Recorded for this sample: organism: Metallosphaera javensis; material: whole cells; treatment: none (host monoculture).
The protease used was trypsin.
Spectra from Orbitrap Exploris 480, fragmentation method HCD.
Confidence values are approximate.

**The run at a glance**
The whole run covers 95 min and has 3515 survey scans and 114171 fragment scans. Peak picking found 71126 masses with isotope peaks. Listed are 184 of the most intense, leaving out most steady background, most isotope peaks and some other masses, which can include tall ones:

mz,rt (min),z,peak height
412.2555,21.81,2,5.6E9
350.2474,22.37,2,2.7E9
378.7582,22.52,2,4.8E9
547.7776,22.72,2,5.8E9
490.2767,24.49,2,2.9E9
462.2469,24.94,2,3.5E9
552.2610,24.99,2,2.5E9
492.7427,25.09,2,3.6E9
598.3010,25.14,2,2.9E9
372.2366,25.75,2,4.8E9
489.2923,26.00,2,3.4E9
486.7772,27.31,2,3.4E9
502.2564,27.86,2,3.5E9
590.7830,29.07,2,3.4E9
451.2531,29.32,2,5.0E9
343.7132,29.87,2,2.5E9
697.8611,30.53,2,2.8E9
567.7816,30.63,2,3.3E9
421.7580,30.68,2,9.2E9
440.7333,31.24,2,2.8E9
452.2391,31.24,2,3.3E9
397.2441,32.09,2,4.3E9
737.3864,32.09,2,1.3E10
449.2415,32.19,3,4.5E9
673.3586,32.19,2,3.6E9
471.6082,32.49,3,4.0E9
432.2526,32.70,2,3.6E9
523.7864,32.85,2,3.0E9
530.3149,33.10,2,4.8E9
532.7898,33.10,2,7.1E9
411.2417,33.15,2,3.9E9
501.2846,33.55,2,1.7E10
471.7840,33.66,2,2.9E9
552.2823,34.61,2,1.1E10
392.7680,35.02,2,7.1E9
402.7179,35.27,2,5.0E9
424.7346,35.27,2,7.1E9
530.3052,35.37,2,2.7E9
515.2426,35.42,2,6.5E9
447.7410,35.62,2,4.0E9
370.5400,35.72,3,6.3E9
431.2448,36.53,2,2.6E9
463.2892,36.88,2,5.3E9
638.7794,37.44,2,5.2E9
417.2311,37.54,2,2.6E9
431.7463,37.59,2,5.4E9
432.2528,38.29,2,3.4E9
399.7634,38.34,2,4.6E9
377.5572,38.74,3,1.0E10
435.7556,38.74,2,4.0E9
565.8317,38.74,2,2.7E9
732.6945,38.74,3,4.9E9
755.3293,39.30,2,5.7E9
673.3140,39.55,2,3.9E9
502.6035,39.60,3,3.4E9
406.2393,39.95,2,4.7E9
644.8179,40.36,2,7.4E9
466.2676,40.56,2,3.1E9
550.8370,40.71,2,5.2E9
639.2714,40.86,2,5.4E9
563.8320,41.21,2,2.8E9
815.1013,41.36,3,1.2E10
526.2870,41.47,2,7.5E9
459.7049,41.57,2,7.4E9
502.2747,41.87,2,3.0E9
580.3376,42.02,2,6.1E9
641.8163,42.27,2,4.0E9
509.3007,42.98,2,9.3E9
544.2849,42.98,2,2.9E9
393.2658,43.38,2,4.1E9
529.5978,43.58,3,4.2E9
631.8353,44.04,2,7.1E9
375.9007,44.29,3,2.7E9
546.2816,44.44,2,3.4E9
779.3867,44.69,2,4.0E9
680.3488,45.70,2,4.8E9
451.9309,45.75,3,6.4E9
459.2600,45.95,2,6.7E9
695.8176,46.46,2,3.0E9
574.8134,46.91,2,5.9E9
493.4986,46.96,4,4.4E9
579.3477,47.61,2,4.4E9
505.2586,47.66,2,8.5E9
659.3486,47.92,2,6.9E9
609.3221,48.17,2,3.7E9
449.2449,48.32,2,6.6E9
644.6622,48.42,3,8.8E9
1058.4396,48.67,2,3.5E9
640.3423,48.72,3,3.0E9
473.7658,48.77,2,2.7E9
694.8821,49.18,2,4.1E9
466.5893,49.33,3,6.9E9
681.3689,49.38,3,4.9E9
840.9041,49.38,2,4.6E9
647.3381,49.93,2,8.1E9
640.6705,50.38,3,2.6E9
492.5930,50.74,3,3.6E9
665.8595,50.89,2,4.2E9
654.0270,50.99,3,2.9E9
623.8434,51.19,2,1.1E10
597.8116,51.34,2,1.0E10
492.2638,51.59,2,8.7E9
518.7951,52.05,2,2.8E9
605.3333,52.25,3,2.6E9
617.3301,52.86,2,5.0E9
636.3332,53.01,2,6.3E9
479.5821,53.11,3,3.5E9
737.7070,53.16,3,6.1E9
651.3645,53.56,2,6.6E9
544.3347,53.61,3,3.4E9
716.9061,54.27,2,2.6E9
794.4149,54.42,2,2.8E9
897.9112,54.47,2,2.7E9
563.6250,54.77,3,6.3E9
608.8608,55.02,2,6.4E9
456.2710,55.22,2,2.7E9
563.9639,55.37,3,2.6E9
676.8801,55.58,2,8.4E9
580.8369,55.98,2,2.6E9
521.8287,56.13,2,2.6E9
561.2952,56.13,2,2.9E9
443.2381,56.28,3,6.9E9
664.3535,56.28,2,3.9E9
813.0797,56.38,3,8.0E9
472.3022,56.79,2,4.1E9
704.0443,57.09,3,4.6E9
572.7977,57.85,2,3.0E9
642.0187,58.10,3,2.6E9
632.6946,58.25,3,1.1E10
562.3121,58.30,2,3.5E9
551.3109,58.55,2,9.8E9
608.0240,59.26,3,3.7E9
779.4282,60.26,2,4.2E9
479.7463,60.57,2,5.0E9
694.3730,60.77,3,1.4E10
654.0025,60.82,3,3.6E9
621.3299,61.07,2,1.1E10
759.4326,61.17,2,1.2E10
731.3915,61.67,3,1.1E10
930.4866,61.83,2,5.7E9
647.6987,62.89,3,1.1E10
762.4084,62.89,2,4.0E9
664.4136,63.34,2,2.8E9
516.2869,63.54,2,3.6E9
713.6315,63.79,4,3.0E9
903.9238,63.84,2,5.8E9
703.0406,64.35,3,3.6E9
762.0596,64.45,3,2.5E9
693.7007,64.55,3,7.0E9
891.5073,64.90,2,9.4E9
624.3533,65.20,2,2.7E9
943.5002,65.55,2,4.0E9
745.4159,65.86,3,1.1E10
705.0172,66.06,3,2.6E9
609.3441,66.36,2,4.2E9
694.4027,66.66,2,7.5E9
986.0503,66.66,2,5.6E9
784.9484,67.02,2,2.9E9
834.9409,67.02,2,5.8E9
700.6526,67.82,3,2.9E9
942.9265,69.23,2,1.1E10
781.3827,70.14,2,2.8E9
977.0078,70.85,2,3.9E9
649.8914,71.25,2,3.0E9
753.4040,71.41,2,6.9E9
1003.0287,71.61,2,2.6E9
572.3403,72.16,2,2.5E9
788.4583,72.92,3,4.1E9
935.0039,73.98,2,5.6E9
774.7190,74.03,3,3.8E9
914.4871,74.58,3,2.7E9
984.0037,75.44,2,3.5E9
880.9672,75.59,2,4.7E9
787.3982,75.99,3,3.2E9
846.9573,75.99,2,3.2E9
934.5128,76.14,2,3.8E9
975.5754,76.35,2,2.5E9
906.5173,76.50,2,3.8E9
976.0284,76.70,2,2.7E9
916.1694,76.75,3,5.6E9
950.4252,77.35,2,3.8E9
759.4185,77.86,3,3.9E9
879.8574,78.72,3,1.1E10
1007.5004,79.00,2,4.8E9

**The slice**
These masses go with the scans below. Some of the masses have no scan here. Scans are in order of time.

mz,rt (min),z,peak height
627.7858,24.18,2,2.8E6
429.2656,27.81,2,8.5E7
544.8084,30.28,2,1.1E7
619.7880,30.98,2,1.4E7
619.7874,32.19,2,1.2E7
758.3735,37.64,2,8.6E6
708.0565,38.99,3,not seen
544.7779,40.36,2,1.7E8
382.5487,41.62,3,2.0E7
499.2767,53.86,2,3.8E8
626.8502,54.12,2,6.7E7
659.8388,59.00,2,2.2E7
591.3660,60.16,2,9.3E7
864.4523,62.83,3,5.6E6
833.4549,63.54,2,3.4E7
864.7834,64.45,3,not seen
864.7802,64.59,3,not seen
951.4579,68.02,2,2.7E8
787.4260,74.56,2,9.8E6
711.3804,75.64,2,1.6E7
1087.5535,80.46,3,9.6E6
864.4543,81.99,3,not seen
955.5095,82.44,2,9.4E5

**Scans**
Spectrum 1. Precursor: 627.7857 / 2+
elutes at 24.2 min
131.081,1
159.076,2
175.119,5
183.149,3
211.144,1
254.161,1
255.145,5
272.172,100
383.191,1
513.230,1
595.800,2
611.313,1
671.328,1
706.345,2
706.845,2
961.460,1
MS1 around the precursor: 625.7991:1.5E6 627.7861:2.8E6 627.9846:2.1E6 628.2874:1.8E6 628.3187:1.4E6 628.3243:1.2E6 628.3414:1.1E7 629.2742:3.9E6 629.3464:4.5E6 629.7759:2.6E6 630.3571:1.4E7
Call: TQPGLM[Oxidation]M[Oxidation]SMAR
Certainty: 30%
Close rivals: TQPGLM[Oxidation]MSM[Oxidation]AR, 20%; TQPGLMM[Oxidation]SM[Oxidation]AR, 15%
Annotation (best match):
  175.119 y1
  513.230 y9^2
  961.460 y9-CH4SO

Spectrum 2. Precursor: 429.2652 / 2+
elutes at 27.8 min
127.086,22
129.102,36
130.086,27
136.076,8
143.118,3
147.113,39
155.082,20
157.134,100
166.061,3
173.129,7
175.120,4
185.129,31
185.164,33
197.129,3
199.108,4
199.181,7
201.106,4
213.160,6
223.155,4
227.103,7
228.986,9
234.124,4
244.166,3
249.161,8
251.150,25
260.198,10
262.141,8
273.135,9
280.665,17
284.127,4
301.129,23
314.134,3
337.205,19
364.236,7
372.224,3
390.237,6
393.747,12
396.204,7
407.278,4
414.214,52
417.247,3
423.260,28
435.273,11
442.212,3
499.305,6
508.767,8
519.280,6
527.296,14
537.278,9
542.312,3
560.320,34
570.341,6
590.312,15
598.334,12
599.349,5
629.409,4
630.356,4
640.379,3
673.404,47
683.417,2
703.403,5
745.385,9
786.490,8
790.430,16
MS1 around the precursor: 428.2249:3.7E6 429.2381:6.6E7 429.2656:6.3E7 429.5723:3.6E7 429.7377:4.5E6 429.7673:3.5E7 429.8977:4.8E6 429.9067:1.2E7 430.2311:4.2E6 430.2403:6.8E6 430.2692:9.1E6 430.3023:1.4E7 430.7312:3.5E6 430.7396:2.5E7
Call: ALLHYIK
Certainty: 99%
Close rivals: none in contention
Annotation:
  129.102 y1-H2O
  130.086 y1-NH3
  136.076 Imm-Y
  147.113 y1
  157.134 a2
  185.129 b2
  223.155 internal LH-CO
  251.150 internal LH
  260.198 y2
  273.135 internal HY-CO
  280.665 y4^2
  301.129 internal HY
  337.205 y5^2
  364.236 internal LLH
  393.747 y6^2
  407.278 a4
  414.214 internal LHY
  423.260 y3
  435.273 b4
  527.296 internal LLHY
  542.312 y4-H2O
  560.320 y4
  570.341 a5
  598.334 b5
  673.404 y5
  786.490 y6
Another precursor seems to contribute: LVGPESLAEKDK (3+), giving b2 213.160, y2 262.141, y3 390.237, y4 519.280, y5 590.312, y6 703.403, y7 790.430

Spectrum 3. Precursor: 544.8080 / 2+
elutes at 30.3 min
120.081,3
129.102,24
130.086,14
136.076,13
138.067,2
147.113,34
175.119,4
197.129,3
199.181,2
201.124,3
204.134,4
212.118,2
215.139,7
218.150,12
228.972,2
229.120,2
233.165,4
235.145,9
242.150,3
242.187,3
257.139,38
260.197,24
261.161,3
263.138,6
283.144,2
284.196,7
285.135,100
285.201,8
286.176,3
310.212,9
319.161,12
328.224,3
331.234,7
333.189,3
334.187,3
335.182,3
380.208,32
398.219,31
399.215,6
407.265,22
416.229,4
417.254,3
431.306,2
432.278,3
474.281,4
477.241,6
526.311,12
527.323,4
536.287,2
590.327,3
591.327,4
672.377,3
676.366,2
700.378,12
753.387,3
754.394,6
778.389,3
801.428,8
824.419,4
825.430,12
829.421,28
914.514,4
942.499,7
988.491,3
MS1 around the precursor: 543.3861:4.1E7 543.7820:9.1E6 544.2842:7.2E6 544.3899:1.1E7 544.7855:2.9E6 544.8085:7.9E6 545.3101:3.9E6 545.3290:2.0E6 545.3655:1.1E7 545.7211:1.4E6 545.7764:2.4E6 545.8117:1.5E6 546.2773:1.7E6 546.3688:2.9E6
Call: RIFGPEEIK
Certainty: 99%
Close rivals: none in contention
Annotation:
  120.081 Imm-F
  129.102 y1-H2O
  130.086 y1-NH3
  147.113 y1
  242.187 y2-H2O
  260.197 y2
  286.176 b5^2
  474.281 b4
  700.378 b6
  801.428 a7
  829.421 b7
  914.514 a8
  942.499 b8

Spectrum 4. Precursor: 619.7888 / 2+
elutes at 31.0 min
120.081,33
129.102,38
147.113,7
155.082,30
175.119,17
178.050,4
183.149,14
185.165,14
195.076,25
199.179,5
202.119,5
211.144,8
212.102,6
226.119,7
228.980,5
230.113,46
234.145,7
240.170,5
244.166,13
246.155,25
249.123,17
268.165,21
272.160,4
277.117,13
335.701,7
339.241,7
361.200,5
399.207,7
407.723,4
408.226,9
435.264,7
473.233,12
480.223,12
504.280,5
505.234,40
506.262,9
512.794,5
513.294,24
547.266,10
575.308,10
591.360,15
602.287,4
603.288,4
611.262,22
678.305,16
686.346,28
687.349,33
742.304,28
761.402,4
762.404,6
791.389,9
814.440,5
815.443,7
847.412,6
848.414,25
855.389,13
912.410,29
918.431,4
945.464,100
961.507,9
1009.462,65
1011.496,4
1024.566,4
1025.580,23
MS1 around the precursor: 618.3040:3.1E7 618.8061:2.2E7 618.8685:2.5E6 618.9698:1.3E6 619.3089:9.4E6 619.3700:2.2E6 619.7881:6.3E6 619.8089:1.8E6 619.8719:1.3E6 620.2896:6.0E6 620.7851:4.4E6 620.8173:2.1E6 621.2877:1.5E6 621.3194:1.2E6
Call: TQPGLMMSM[Oxidation]AR
Certainty: 95%
Close rivals: none in contention
Annotation:
  175.119 y1
  202.119 a2
  212.102 b2-H2O
  230.113 b2
  246.155 y2
  268.165 internal PGL
  399.207 internal PGLM
  473.233 y9-CH4SO^2
  480.223 y4
  505.234 y9^2
  547.266 y5-CH4SO
  611.262 y5
  678.305 y6-CH4SO
  742.304 y6
  791.389 y7-CH4SO
  848.414 y8-CH4SO
  855.389 y7
  912.410 y8
  945.464 y9-CH4SO
  1009.462 y9

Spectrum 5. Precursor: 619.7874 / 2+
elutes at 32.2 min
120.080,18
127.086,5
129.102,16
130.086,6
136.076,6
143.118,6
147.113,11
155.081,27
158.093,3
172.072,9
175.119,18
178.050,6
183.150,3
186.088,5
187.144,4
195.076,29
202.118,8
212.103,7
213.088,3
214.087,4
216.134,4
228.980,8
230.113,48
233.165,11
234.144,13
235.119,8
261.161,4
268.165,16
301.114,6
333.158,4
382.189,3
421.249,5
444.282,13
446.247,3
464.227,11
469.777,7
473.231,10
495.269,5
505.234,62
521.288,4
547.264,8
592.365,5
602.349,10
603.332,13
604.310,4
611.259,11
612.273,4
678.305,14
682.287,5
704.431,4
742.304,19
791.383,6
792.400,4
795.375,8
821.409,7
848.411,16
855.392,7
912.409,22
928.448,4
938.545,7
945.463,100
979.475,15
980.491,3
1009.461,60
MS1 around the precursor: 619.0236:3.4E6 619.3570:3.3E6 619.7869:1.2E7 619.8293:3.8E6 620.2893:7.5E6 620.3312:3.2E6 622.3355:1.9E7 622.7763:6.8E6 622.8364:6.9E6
The same precursor as scan 4. A modification may sit on another residue here, which would move the fragments between the two sites. Recurring here: that scan's b2, y1, y5, y6, y7, y8, y9 and y9^2.
Call: TQPGLMM[Oxidation]SMAR
Certainty: 90%
Close rivals: none in contention
Annotation:
  158.093 y1-NH3
  175.119 y1
  202.118 a2
  212.103 b2-H2O
  213.088 b2-NH3
  230.113 b2
  268.165 internal PGL
  464.227 y4
  473.231 y9-CH4SO^2
  505.234 y9^2
  547.264 y5-CH4SO
  611.259 y5
  678.305 y6-CH4SO
  742.304 y6
  848.411 y8-CH4SO
  855.392 y7
  912.409 y8
  945.463 y9-CH4SO
  1009.461 y9

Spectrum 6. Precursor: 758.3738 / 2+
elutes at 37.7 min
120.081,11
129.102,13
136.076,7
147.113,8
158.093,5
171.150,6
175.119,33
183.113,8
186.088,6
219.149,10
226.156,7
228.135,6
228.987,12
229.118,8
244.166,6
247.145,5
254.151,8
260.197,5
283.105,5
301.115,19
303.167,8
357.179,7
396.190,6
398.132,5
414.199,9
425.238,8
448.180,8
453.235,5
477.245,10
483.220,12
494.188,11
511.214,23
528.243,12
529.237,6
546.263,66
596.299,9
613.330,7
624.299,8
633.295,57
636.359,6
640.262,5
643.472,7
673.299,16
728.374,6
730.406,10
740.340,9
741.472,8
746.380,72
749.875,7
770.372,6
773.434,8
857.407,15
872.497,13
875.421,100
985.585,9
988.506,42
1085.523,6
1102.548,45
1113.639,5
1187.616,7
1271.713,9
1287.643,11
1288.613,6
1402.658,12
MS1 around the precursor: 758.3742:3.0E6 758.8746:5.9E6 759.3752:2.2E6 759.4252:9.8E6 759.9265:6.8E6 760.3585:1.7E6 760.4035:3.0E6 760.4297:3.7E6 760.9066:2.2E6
Call: LGGGEGGLEYFFNR
Certainty: 90%
Close rivals: none in contention
Annotation:
  120.081 Imm-F
  136.076 Imm-Y
  158.093 y1-NH3
  175.119 y1
  228.135 b3
  301.115 internal GGGE
  357.179 internal EGGL
  396.190 b5-H2O
  414.199 b5
  528.243 b7
  673.299 y12^2
  746.380 y5
  770.372 b9
  857.407 y6-H2O
  875.421 y6
  988.506 y7
  1085.523 y9-NH3
  1102.548 y9
  1288.613 y11
  1402.658 y13

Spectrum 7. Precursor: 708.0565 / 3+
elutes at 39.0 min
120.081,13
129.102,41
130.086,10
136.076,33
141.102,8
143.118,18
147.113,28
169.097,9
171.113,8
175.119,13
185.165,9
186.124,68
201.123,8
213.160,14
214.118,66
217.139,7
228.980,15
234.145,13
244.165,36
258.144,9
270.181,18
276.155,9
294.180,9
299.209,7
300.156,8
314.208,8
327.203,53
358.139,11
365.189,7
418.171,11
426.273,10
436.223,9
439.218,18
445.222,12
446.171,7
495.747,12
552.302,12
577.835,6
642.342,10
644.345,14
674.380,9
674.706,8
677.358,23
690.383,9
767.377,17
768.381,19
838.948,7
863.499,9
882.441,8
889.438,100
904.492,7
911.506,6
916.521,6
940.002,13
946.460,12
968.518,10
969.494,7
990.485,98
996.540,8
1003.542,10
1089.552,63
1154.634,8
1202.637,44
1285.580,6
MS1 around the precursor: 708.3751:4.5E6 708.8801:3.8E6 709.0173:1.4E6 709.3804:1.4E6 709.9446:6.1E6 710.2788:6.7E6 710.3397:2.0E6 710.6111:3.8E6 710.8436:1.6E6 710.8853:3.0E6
Call: unknown

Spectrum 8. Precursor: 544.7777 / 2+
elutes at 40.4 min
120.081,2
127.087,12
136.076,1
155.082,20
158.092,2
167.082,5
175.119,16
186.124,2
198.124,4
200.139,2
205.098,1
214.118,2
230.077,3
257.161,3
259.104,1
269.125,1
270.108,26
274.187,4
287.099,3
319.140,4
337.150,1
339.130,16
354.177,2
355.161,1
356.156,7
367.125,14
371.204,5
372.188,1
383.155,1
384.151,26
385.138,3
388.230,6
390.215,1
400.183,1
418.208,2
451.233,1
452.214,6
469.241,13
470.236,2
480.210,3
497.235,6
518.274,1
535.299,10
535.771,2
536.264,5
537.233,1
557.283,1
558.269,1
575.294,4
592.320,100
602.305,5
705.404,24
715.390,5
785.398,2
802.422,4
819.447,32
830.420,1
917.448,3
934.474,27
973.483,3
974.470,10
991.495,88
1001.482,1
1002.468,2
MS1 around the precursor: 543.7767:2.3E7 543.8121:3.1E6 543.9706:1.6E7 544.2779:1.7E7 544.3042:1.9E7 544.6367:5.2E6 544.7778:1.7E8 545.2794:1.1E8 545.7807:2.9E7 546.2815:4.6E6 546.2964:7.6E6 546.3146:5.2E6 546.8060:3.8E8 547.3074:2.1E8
Call: PGDNIGFNVR
Certainty: 99%
Close rivals: none in contention
Annotation:
  120.081 Imm-F
  127.087 a2
  155.082 b2
  158.092 y1-NH3
  175.119 y1
  186.124 internal NV-CO
  205.098 internal GF
  214.118 internal NV
  230.077 internal DN
  257.161 y2-NH3
  270.108 b3
  274.187 y2
  287.099 internal GDN
  319.140 internal GFN
  356.156 a4
  367.125 b4-NH3
  371.204 y3-NH3
  384.151 b4
  388.230 y3
  400.183 internal GDNI
  418.208 internal GFNV
  469.241 a5
  480.210 b5-NH3
  497.235 b5
  518.274 y4-NH3
  535.299 y4
  535.771 parent-H2O^2
  536.264 parent-NH3^2
  537.233 b6-NH3
  575.294 y5-NH3
  592.320 y5
  705.404 y6
  802.422 y7-NH3
  819.447 y7
  917.448 y8-NH3
  934.474 y8
  973.483 y9-H2O
  974.470 y9-NH3
  991.495 y9

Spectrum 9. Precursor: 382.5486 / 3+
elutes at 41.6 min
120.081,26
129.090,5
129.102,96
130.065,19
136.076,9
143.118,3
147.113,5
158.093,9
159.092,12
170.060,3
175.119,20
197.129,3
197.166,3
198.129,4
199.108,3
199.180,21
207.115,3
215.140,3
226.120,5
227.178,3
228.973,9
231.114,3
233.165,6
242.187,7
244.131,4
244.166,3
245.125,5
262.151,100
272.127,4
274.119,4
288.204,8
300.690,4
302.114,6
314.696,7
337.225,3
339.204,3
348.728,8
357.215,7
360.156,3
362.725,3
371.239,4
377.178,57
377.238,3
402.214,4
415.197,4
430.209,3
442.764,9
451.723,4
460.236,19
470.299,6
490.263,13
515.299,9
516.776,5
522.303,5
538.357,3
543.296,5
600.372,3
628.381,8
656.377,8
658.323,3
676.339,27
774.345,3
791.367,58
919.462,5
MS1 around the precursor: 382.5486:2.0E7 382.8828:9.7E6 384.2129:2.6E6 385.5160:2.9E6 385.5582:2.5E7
Call: LLKDWLDSR
Certainty: 99%
Close rivals: none in contention
Annotation:
  158.093 y1-NH3
  159.092 Imm-W
  175.119 y1
  199.180 a2
  227.178 b2
  242.187 internal LK
  244.131 internal KD
  245.125 y2-NH3
  262.151 y2
  274.119 internal DW-CO
  302.114 internal DW
  357.215 internal LKD
  360.156 y3-NH3
  377.178 y3
  415.197 internal DWL
  430.209 internal KDW
  451.723 y7-NH3^2
  460.236 y7^2
  470.299 b4
  490.263 y4
  516.776 y8^2
  543.296 internal LKDW
  628.381 a5
  656.377 b5
  658.323 y5-H2O
  676.339 y5
  774.345 y6-NH3
  791.367 y6
  919.462 y7

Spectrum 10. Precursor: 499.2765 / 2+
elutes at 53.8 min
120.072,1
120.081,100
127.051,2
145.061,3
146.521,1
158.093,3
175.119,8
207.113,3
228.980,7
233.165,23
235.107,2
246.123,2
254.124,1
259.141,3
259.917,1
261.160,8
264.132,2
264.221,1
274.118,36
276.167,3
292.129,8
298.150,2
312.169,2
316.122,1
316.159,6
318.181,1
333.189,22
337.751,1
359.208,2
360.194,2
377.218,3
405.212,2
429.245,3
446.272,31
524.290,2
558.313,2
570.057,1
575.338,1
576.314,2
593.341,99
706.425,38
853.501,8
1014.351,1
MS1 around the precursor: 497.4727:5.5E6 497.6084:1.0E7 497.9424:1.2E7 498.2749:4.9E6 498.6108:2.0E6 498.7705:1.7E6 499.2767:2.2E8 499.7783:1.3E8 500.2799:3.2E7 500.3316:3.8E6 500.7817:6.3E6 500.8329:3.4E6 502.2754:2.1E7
Call: GSFIFLGTR
Certainty: 99%
Close rivals: none in contention
Annotation:
  120.081 Imm-F
  127.051 b2-H2O
  145.061 b2
  158.093 y1-NH3
  175.119 y1
  207.113 internal SF-CO
  233.165 internal FI-CO
  235.107 internal SF
  259.141 y2-NH3
  261.160 internal FI
  264.132 a3
  274.118 b3-H2O
  276.167 y2
  292.129 b3
  316.159 y3-NH3
  318.181 internal FLG
  333.189 y3
  377.218 a4
  405.212 b4
  429.245 y4-NH3
  446.272 y4
  576.314 y5-NH3
  593.341 y5
  706.425 y6
  853.501 y7

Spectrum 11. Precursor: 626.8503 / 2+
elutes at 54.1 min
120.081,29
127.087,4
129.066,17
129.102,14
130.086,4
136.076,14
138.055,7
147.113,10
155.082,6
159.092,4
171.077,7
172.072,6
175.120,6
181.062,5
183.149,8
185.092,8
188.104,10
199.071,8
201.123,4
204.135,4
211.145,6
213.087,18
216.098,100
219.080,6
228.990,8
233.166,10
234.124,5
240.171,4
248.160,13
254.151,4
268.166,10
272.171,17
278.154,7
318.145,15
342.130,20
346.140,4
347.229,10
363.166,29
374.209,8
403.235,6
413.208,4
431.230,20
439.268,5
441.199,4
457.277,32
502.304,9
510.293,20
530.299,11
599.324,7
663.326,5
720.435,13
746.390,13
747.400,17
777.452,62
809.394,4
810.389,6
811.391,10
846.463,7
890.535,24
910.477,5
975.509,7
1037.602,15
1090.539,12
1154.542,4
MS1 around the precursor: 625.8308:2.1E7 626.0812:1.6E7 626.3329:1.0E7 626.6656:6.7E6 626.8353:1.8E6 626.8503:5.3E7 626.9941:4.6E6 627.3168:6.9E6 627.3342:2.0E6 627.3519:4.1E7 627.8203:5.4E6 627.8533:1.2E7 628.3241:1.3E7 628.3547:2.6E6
Call: TNFLGPIYVTK
Certainty: 99%
Close rivals: none in contention
Annotation:
  120.081 Imm-F
  127.087 internal GP-CO
  129.102 y1-H2O
  130.086 y1-NH3
  136.076 Imm-Y
  147.113 y1
  155.082 internal GP
  183.149 internal PI-CO
  188.104 a2
  199.071 b2-NH3
  201.123 internal VT
  211.145 internal PI
  216.098 b2
  248.160 y2
  268.166 internal LGP
  346.140 b3-NH3
  347.229 y3
  363.166 b3
  374.209 internal PIY
  431.230 internal GPIY
  510.293 y4
  720.435 y6
  777.452 y7
  890.535 y8
  1037.602 y9

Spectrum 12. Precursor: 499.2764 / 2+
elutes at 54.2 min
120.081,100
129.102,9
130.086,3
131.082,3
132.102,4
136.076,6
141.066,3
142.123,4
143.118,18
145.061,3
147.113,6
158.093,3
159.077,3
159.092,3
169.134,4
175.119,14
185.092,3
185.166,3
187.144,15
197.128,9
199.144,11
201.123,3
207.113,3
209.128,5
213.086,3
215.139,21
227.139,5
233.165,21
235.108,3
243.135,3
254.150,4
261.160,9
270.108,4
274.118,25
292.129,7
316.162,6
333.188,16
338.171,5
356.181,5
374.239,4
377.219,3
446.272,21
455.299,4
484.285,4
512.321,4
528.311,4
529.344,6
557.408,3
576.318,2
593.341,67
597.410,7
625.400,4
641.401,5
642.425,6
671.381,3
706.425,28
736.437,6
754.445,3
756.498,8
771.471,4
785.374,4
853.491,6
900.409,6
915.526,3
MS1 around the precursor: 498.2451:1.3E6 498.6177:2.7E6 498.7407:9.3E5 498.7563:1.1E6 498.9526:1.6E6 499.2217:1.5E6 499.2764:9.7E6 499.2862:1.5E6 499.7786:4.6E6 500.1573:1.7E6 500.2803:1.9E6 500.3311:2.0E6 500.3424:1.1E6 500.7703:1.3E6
The same precursor as scan 10 and at about the same time. Shared peaks include that scan's b2, b3, y1, y3, y4, y5, y6 and y7.
Call: GSFIFLGTR
Certainty: 99%
Close rivals: none in contention
Annotation:
  120.081 Imm-F
  131.082 internal GT-CO
  141.066 internal GT-H2O
  145.061 b2
  158.093 y1-NH3
  159.077 internal GT
  175.119 y1
  207.113 internal SF-CO
  233.165 internal FI-CO
  235.108 internal SF
  261.160 internal FI
  274.118 b3-H2O
  292.129 b3
  316.162 y3-NH3
  333.188 y3
  446.272 y4
  576.318 y5-NH3
  593.341 y5
  706.425 y6
  853.491 y7

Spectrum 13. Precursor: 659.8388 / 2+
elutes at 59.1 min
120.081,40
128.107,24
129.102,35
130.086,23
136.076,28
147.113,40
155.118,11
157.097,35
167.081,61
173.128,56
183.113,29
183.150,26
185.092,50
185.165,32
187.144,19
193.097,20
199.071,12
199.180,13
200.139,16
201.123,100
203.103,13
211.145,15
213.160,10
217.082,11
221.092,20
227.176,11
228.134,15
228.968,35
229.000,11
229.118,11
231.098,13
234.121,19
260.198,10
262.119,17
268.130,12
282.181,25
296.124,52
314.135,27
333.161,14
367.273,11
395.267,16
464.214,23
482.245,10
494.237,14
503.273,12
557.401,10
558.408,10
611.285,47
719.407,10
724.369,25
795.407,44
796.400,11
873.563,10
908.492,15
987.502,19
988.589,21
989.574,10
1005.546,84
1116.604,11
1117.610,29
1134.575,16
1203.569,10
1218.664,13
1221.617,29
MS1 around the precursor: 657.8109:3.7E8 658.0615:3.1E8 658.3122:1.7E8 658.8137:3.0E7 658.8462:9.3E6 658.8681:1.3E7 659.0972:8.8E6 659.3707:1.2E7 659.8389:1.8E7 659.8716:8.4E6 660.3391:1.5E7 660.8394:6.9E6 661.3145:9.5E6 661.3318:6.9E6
Call: PSEPIAIFMADK
Certainty: 99%
Close rivals: none in contention
Annotation:
  120.081 Imm-F
  129.102 y1-H2O
  130.086 y1-NH3
  147.113 y1
  157.097 a2
  167.081 b2-H2O
  183.150 internal PI-CO
  185.092 b2
  199.071 internal SE-H2O
  211.145 internal PI
  217.082 internal SE
  282.181 internal PIA
  296.124 b3-H2O
  314.135 b3
  395.267 internal PIAI
  464.214 y4
  503.273 y9^2
  611.285 y5
  724.369 y6
  795.407 y7
  908.492 y8
  1005.546 y9
  1134.575 y10
  1221.617 y11

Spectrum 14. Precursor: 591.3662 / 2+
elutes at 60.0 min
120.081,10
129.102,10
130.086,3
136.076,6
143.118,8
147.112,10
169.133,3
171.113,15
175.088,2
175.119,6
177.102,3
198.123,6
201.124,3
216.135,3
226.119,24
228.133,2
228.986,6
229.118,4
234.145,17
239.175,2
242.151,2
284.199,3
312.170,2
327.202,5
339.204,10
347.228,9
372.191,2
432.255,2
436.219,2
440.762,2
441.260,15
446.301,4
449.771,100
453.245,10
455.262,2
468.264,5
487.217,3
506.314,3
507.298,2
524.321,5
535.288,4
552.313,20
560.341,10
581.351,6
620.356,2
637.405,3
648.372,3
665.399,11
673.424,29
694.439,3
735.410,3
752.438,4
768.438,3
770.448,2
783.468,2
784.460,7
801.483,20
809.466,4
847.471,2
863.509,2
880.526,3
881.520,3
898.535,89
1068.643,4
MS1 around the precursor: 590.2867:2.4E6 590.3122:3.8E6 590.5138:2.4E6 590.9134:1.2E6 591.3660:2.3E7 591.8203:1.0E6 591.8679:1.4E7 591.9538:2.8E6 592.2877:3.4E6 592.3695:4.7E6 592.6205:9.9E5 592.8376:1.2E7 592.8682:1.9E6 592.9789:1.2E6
Call: LGIPQLNVLSK
Certainty: 99%
Close rivals: none in contention
Annotation:
  129.102 y1-H2O
  130.086 y1-NH3
  143.118 a2
  147.112 y1
  171.113 b2
  198.123 internal PQ-CO
  201.124 internal LS
  216.135 y2-H2O
  226.119 internal PQ
  228.133 internal LN
  234.145 y2
  242.151 internal QL
  284.199 b3
  327.202 internal LNV
  339.204 internal IPQ
  347.228 y3
  440.762 y8-H2O^2
  441.260 y8-NH3^2
  446.301 y4
  449.771 y8^2
  453.245 internal PQLN
  455.262 internal QLNV
  506.314 y9^2
  552.313 internal PQLNV
  560.341 y5
  665.399 internal PQLNVL
  673.424 y6
  783.468 y7-H2O
  784.460 y7-NH3
  801.483 y7
  880.526 y8-H2O
  898.535 y8
  1068.643 y10

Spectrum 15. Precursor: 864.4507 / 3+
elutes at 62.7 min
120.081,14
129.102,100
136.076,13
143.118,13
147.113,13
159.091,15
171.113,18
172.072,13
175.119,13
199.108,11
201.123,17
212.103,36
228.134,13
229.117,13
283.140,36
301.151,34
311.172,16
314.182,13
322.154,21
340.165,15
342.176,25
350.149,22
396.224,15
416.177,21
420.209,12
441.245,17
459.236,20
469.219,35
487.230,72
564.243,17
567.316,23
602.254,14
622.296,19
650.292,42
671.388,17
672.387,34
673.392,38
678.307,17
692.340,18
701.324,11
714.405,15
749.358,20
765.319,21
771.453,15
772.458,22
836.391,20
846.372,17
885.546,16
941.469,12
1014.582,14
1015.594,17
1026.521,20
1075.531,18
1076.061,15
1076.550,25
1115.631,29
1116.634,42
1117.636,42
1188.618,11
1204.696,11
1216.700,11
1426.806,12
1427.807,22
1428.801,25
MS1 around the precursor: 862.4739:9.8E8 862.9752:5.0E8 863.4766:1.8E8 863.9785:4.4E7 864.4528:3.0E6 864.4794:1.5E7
Call: VAGNVVGIVANNSAHLGAAIDIDASDK
Certainty: 90%
Close rivals: none in contention
Annotation:
  129.102 y1-H2O
  143.118 a2
  147.113 y1
  171.113 b2
  228.134 b3
  314.182 a4
  342.176 b4
  420.209 y4
  441.245 b5
  941.469 y19^2
  1026.521 y21^2
  1075.531 y11
  1076.061 y22^2
  1188.618 y12

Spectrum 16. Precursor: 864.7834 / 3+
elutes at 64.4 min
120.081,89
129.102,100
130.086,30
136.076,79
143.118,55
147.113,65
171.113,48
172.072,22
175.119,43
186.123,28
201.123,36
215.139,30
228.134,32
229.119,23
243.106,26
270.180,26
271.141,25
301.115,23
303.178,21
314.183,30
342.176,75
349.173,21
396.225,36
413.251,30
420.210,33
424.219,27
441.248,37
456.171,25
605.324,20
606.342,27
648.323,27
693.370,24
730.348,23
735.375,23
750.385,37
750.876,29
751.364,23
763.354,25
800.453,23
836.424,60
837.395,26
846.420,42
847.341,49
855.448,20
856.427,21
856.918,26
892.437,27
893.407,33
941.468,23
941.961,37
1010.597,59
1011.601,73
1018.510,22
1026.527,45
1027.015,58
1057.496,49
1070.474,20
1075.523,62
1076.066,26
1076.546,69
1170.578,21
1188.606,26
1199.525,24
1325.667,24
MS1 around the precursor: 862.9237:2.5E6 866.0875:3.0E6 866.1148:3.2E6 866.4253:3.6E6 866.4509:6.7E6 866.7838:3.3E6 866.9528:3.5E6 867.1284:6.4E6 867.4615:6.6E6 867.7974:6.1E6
Call: VAGNVVGIVAN[Deamidated]NSAHLGAAIDIDASDK
Certainty: 50%
Close rivals: VAGNVVGIVANN[Deamidated]SAHLGAAIDIDASDK, 45%
Annotation (best match):
  129.102 y1-H2O
  130.086 y1-NH3
  143.118 a2
  147.113 y1
  171.113 b2
  228.134 b3
  270.180 internal VGI
  271.141 internal GNV
  301.115 internal AN[Deamidated]N
  314.183 a4
  342.176 b4
  349.173 y3
  413.251 a5
  420.210 y4
  424.219 b5-NH3
  441.248 b5
  648.323 y6
  763.354 y7
  856.918 y17^2
  892.437 y18^2
  941.961 y19^2
  1018.510 y10
  1027.015 y21^2
  1057.496 y11-H2O
  1075.523 y11
  1076.546 y22^2
  1170.578 y12-H2O
  1188.606 y12
  1325.667 y13

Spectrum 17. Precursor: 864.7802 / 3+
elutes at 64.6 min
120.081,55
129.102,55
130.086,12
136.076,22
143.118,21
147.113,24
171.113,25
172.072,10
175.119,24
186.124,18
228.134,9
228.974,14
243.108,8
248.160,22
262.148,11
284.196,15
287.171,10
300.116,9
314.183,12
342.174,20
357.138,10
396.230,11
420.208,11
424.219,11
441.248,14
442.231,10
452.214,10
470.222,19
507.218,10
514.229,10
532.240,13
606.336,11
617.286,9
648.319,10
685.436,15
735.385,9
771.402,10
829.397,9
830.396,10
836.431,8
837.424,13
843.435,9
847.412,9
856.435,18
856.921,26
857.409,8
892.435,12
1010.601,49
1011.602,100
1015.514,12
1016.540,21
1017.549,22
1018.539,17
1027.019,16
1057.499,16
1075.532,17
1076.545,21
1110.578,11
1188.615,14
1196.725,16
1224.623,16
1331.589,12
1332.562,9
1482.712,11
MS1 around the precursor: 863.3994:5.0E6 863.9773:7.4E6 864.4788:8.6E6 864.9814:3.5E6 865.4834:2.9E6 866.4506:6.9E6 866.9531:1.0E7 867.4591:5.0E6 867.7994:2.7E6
Call: VAGNVVGIVANN[Deamidated]SAHLGAAIDIDASDK
Certainty: 45%
Close rivals: VAGNVVGIVAN[Deamidated]NSAHLGAAIDIDASDK, 45%
Annotation (best match):
  129.102 y1-H2O
  130.086 y1-NH3
  143.118 a2
  147.113 y1
  171.113 b2
  228.134 b3
  243.108 internal AGN
  284.196 internal IVA
  314.183 a4
  342.174 b4
  420.208 y4
  424.219 b5-NH3
  441.248 b5
  648.319 y6
  856.921 y17^2
  892.435 y18^2
  1027.019 y21^2
  1057.499 y11-H2O
  1075.532 y11
  1076.545 y22^2
  1188.615 y12

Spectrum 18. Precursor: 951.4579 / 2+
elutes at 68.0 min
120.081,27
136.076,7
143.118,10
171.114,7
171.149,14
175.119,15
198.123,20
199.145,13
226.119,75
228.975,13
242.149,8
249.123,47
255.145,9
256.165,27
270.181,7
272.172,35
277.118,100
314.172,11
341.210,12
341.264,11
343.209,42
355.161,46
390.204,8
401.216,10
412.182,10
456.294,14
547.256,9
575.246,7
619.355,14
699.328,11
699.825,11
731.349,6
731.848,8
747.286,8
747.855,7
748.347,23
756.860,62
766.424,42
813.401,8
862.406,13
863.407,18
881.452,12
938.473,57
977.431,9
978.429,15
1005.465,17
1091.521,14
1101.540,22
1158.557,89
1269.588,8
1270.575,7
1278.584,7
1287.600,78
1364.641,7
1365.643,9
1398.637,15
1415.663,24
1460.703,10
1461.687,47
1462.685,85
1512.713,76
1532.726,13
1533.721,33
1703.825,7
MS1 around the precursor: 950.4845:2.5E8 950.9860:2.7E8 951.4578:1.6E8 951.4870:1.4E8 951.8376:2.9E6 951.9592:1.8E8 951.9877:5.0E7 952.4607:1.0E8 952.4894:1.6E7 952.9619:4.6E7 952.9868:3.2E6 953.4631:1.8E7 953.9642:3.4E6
Call: FELPQEGYGDFYIAPR
Certainty: 99%
Close rivals: none in contention
Annotation:
  120.081 Imm-F
  136.076 Imm-Y
  175.119 y1
  198.123 internal PQ-CO
  226.119 internal PQ
  249.123 a2
  255.145 y2-NH3
  272.172 y2
  277.118 b2
  343.209 y3
  355.161 internal PQE
  390.204 b3
  412.182 internal PQEG
  456.294 y4
  575.246 internal PQEGY
  619.355 y5
  699.328 y12-H2O^2
  699.825 y12-NH3^2
  747.855 y13-H2O^2
  748.347 y13-NH3^2
  756.860 y13^2
  766.424 y6
  813.401 y14^2
  881.452 y7
  938.473 y8
  1101.540 y9
  1158.557 y10
  1269.588 y11-H2O
  1270.575 y11-NH3
  1287.600 y11
  1398.637 y12-NH3
  1415.663 y12
  1512.713 y13

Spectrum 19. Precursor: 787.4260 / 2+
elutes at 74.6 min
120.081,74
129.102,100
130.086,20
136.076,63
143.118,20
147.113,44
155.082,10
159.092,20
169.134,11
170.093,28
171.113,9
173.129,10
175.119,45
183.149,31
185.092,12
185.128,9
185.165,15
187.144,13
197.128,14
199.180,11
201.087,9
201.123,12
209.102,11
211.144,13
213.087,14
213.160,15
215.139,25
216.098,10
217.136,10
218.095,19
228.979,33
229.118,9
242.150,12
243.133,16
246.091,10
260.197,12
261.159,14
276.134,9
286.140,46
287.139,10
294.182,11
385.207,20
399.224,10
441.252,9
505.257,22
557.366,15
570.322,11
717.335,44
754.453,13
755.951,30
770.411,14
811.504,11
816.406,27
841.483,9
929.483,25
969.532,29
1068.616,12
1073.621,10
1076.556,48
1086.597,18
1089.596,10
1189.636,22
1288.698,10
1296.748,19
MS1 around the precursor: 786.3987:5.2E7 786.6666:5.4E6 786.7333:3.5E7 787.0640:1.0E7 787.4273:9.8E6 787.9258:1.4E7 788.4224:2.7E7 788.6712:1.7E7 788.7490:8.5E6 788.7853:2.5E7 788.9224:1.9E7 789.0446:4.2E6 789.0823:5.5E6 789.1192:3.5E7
Call: ADVVIFLVPDMAQR
Certainty: 99%
Close rivals: none in contention
Annotation:
  120.081 Imm-F
  175.119 y1
  286.140 b3
  385.207 b4
  505.257 y4
  717.335 y6
  816.406 y7
  929.483 y8
  1076.556 y9
  1189.636 y10
  1288.698 y11

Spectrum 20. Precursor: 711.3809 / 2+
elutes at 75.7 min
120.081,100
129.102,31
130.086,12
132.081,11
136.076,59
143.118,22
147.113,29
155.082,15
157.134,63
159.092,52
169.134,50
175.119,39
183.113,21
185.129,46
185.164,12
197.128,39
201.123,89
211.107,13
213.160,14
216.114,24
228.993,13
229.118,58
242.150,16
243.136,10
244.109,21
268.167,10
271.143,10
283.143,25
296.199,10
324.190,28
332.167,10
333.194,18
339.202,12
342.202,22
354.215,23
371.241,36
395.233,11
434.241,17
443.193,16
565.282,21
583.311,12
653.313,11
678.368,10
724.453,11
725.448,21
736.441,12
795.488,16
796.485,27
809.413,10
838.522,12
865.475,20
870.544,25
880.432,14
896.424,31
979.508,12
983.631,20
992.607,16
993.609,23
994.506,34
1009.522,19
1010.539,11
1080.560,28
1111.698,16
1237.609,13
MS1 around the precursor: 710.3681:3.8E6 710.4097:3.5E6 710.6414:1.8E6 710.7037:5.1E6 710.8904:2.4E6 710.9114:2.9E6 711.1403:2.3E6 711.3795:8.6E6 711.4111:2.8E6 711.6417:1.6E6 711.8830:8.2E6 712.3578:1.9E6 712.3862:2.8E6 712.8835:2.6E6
Call: EVIALSMIMTWK
Certainty: 99%
Close rivals: none in contention
Annotation:
  129.102 y1-H2O
  130.086 y1-NH3
  147.113 y1
  159.092 Imm-W
  201.123 a2
  211.107 b2-H2O
  229.118 b2
  324.190 b3-H2O
  332.167 internal LSM
  333.194 y2
  342.202 b3
  395.233 b4-H2O
  434.241 y3
  565.282 y4
  678.368 y5
  809.413 y6
  1009.522 y8
  1080.560 y9

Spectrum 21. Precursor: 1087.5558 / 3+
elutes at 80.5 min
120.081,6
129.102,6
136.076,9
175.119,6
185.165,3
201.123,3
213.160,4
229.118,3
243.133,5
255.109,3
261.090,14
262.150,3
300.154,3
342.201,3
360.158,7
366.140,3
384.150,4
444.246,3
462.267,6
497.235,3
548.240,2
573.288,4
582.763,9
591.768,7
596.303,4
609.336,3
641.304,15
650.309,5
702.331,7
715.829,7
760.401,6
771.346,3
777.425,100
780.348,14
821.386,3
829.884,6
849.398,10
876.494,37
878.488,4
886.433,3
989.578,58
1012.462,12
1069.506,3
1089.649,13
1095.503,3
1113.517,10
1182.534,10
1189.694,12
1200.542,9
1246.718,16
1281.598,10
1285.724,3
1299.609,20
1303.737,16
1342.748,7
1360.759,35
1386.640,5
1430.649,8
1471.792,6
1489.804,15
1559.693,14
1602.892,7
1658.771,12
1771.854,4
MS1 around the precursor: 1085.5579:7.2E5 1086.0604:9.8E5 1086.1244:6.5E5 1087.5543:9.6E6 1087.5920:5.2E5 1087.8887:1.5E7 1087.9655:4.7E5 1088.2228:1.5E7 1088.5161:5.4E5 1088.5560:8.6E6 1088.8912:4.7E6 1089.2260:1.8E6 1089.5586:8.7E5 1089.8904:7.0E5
Call: no reliable match

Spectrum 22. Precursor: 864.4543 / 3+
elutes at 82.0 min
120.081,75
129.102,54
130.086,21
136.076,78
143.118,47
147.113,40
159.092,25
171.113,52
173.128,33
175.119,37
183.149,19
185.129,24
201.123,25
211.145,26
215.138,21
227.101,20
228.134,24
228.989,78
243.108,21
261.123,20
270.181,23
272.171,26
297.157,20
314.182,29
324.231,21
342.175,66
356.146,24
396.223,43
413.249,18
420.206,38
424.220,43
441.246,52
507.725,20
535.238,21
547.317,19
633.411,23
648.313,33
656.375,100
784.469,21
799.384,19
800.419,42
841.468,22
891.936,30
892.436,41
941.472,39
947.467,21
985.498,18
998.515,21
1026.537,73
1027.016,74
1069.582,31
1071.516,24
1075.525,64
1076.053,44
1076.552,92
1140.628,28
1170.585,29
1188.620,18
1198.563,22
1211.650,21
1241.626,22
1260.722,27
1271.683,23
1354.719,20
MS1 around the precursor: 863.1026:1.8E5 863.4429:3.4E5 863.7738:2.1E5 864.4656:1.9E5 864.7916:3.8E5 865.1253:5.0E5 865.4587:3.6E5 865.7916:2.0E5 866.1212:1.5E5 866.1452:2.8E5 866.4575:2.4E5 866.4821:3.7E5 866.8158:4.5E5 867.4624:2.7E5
Same precursor as scan 15, but 19 min later. Shared peaks include that scan's b5, y1, y4, y11, y12, y19^2, y21^2 and y22^2.
Call: VAGNVVGIVANNSAHLGAAIDIDASDK
Certainty: 99%
Close rivals: none in contention
Annotation:
  129.102 y1-H2O
  130.086 y1-NH3
  143.118 a2
  147.113 y1
  171.113 b2
  228.134 b3
  243.108 internal AGN
  270.181 internal VGI
  314.182 a4
  342.175 b4
  413.249 a5
  420.206 y4
  424.220 b5-NH3
  441.246 b5
  535.238 y5
  648.313 y6
  799.384 y16^2
  891.936 y18^2
  892.436 y18^2 iso1
  941.472 y19^2
  947.467 y9
  1026.537 y21^2
  1075.525 y11
  1076.053 y22^2
  1076.552 y22^2 iso1
  1170.585 y12-H2O
  1188.620 y12

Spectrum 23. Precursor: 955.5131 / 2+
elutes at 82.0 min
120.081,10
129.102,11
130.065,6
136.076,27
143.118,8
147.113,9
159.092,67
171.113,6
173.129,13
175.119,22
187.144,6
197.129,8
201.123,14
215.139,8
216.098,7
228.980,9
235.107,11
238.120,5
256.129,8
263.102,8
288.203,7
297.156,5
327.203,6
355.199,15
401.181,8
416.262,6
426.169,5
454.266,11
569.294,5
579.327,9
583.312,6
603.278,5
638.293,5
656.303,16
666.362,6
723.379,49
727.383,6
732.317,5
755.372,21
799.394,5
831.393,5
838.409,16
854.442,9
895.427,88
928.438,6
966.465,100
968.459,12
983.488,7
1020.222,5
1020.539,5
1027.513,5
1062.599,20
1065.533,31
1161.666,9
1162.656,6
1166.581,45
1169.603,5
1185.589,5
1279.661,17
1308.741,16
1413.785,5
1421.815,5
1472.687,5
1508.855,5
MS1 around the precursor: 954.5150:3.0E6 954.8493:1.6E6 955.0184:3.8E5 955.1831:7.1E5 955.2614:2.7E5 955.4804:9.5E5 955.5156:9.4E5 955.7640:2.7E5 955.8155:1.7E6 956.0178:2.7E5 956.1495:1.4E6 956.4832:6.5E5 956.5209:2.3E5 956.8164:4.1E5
Call: NTWSIFVGTNFELLLR
Certainty: 90%
Close rivals: none in contention
Annotation:
  120.081 Imm-F
  159.092 Imm-W
  175.119 y1
  216.098 b2
  288.203 y2
  831.393 b7-NH3
  1062.599 y9
  1161.666 y10
  1308.741 y11
  1421.815 y12
  1508.855 y13

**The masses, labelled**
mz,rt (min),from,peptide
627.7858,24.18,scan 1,TQPGLM[Oxidation]M[Oxidation]SMAR (only a guess)
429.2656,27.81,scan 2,ALLHYIK
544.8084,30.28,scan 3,RIFGPEEIK
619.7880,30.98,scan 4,TQPGLMMSM[Oxidation]AR
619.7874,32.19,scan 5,TQPGLMM[Oxidation]SMAR
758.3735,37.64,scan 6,LGGGEGGLEYFFNR
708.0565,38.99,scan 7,unlabelled
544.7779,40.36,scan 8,PGDNIGFNVR
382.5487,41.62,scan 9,LLKDWLDSR
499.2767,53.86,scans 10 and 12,GSFIFLGTR
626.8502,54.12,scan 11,TNFLGPIYVTK
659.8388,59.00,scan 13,PSEPIAIFMADK
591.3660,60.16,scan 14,LGIPQLNVLSK
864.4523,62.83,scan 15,VAGNVVGIVANNSAHLGAAIDIDASDK
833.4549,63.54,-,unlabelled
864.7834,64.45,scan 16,VAGNVVGIVAN[Deamidated]NSAHLGAAIDIDASDK (site uncertain)
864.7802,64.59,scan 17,VAGNVVGIVANN[Deamidated]SAHLGAAIDIDASDK (site uncertain)
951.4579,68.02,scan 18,FELPQEGYGDFYIAPR
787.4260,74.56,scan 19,ADVVIFLVPDMAQR
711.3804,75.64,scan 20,EVIALSMIMTWK
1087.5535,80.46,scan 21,unlabelled
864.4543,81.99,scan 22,VAGNVVGIVANNSAHLGAAIDIDASDK
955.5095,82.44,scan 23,NTWSIFVGTNFELLLR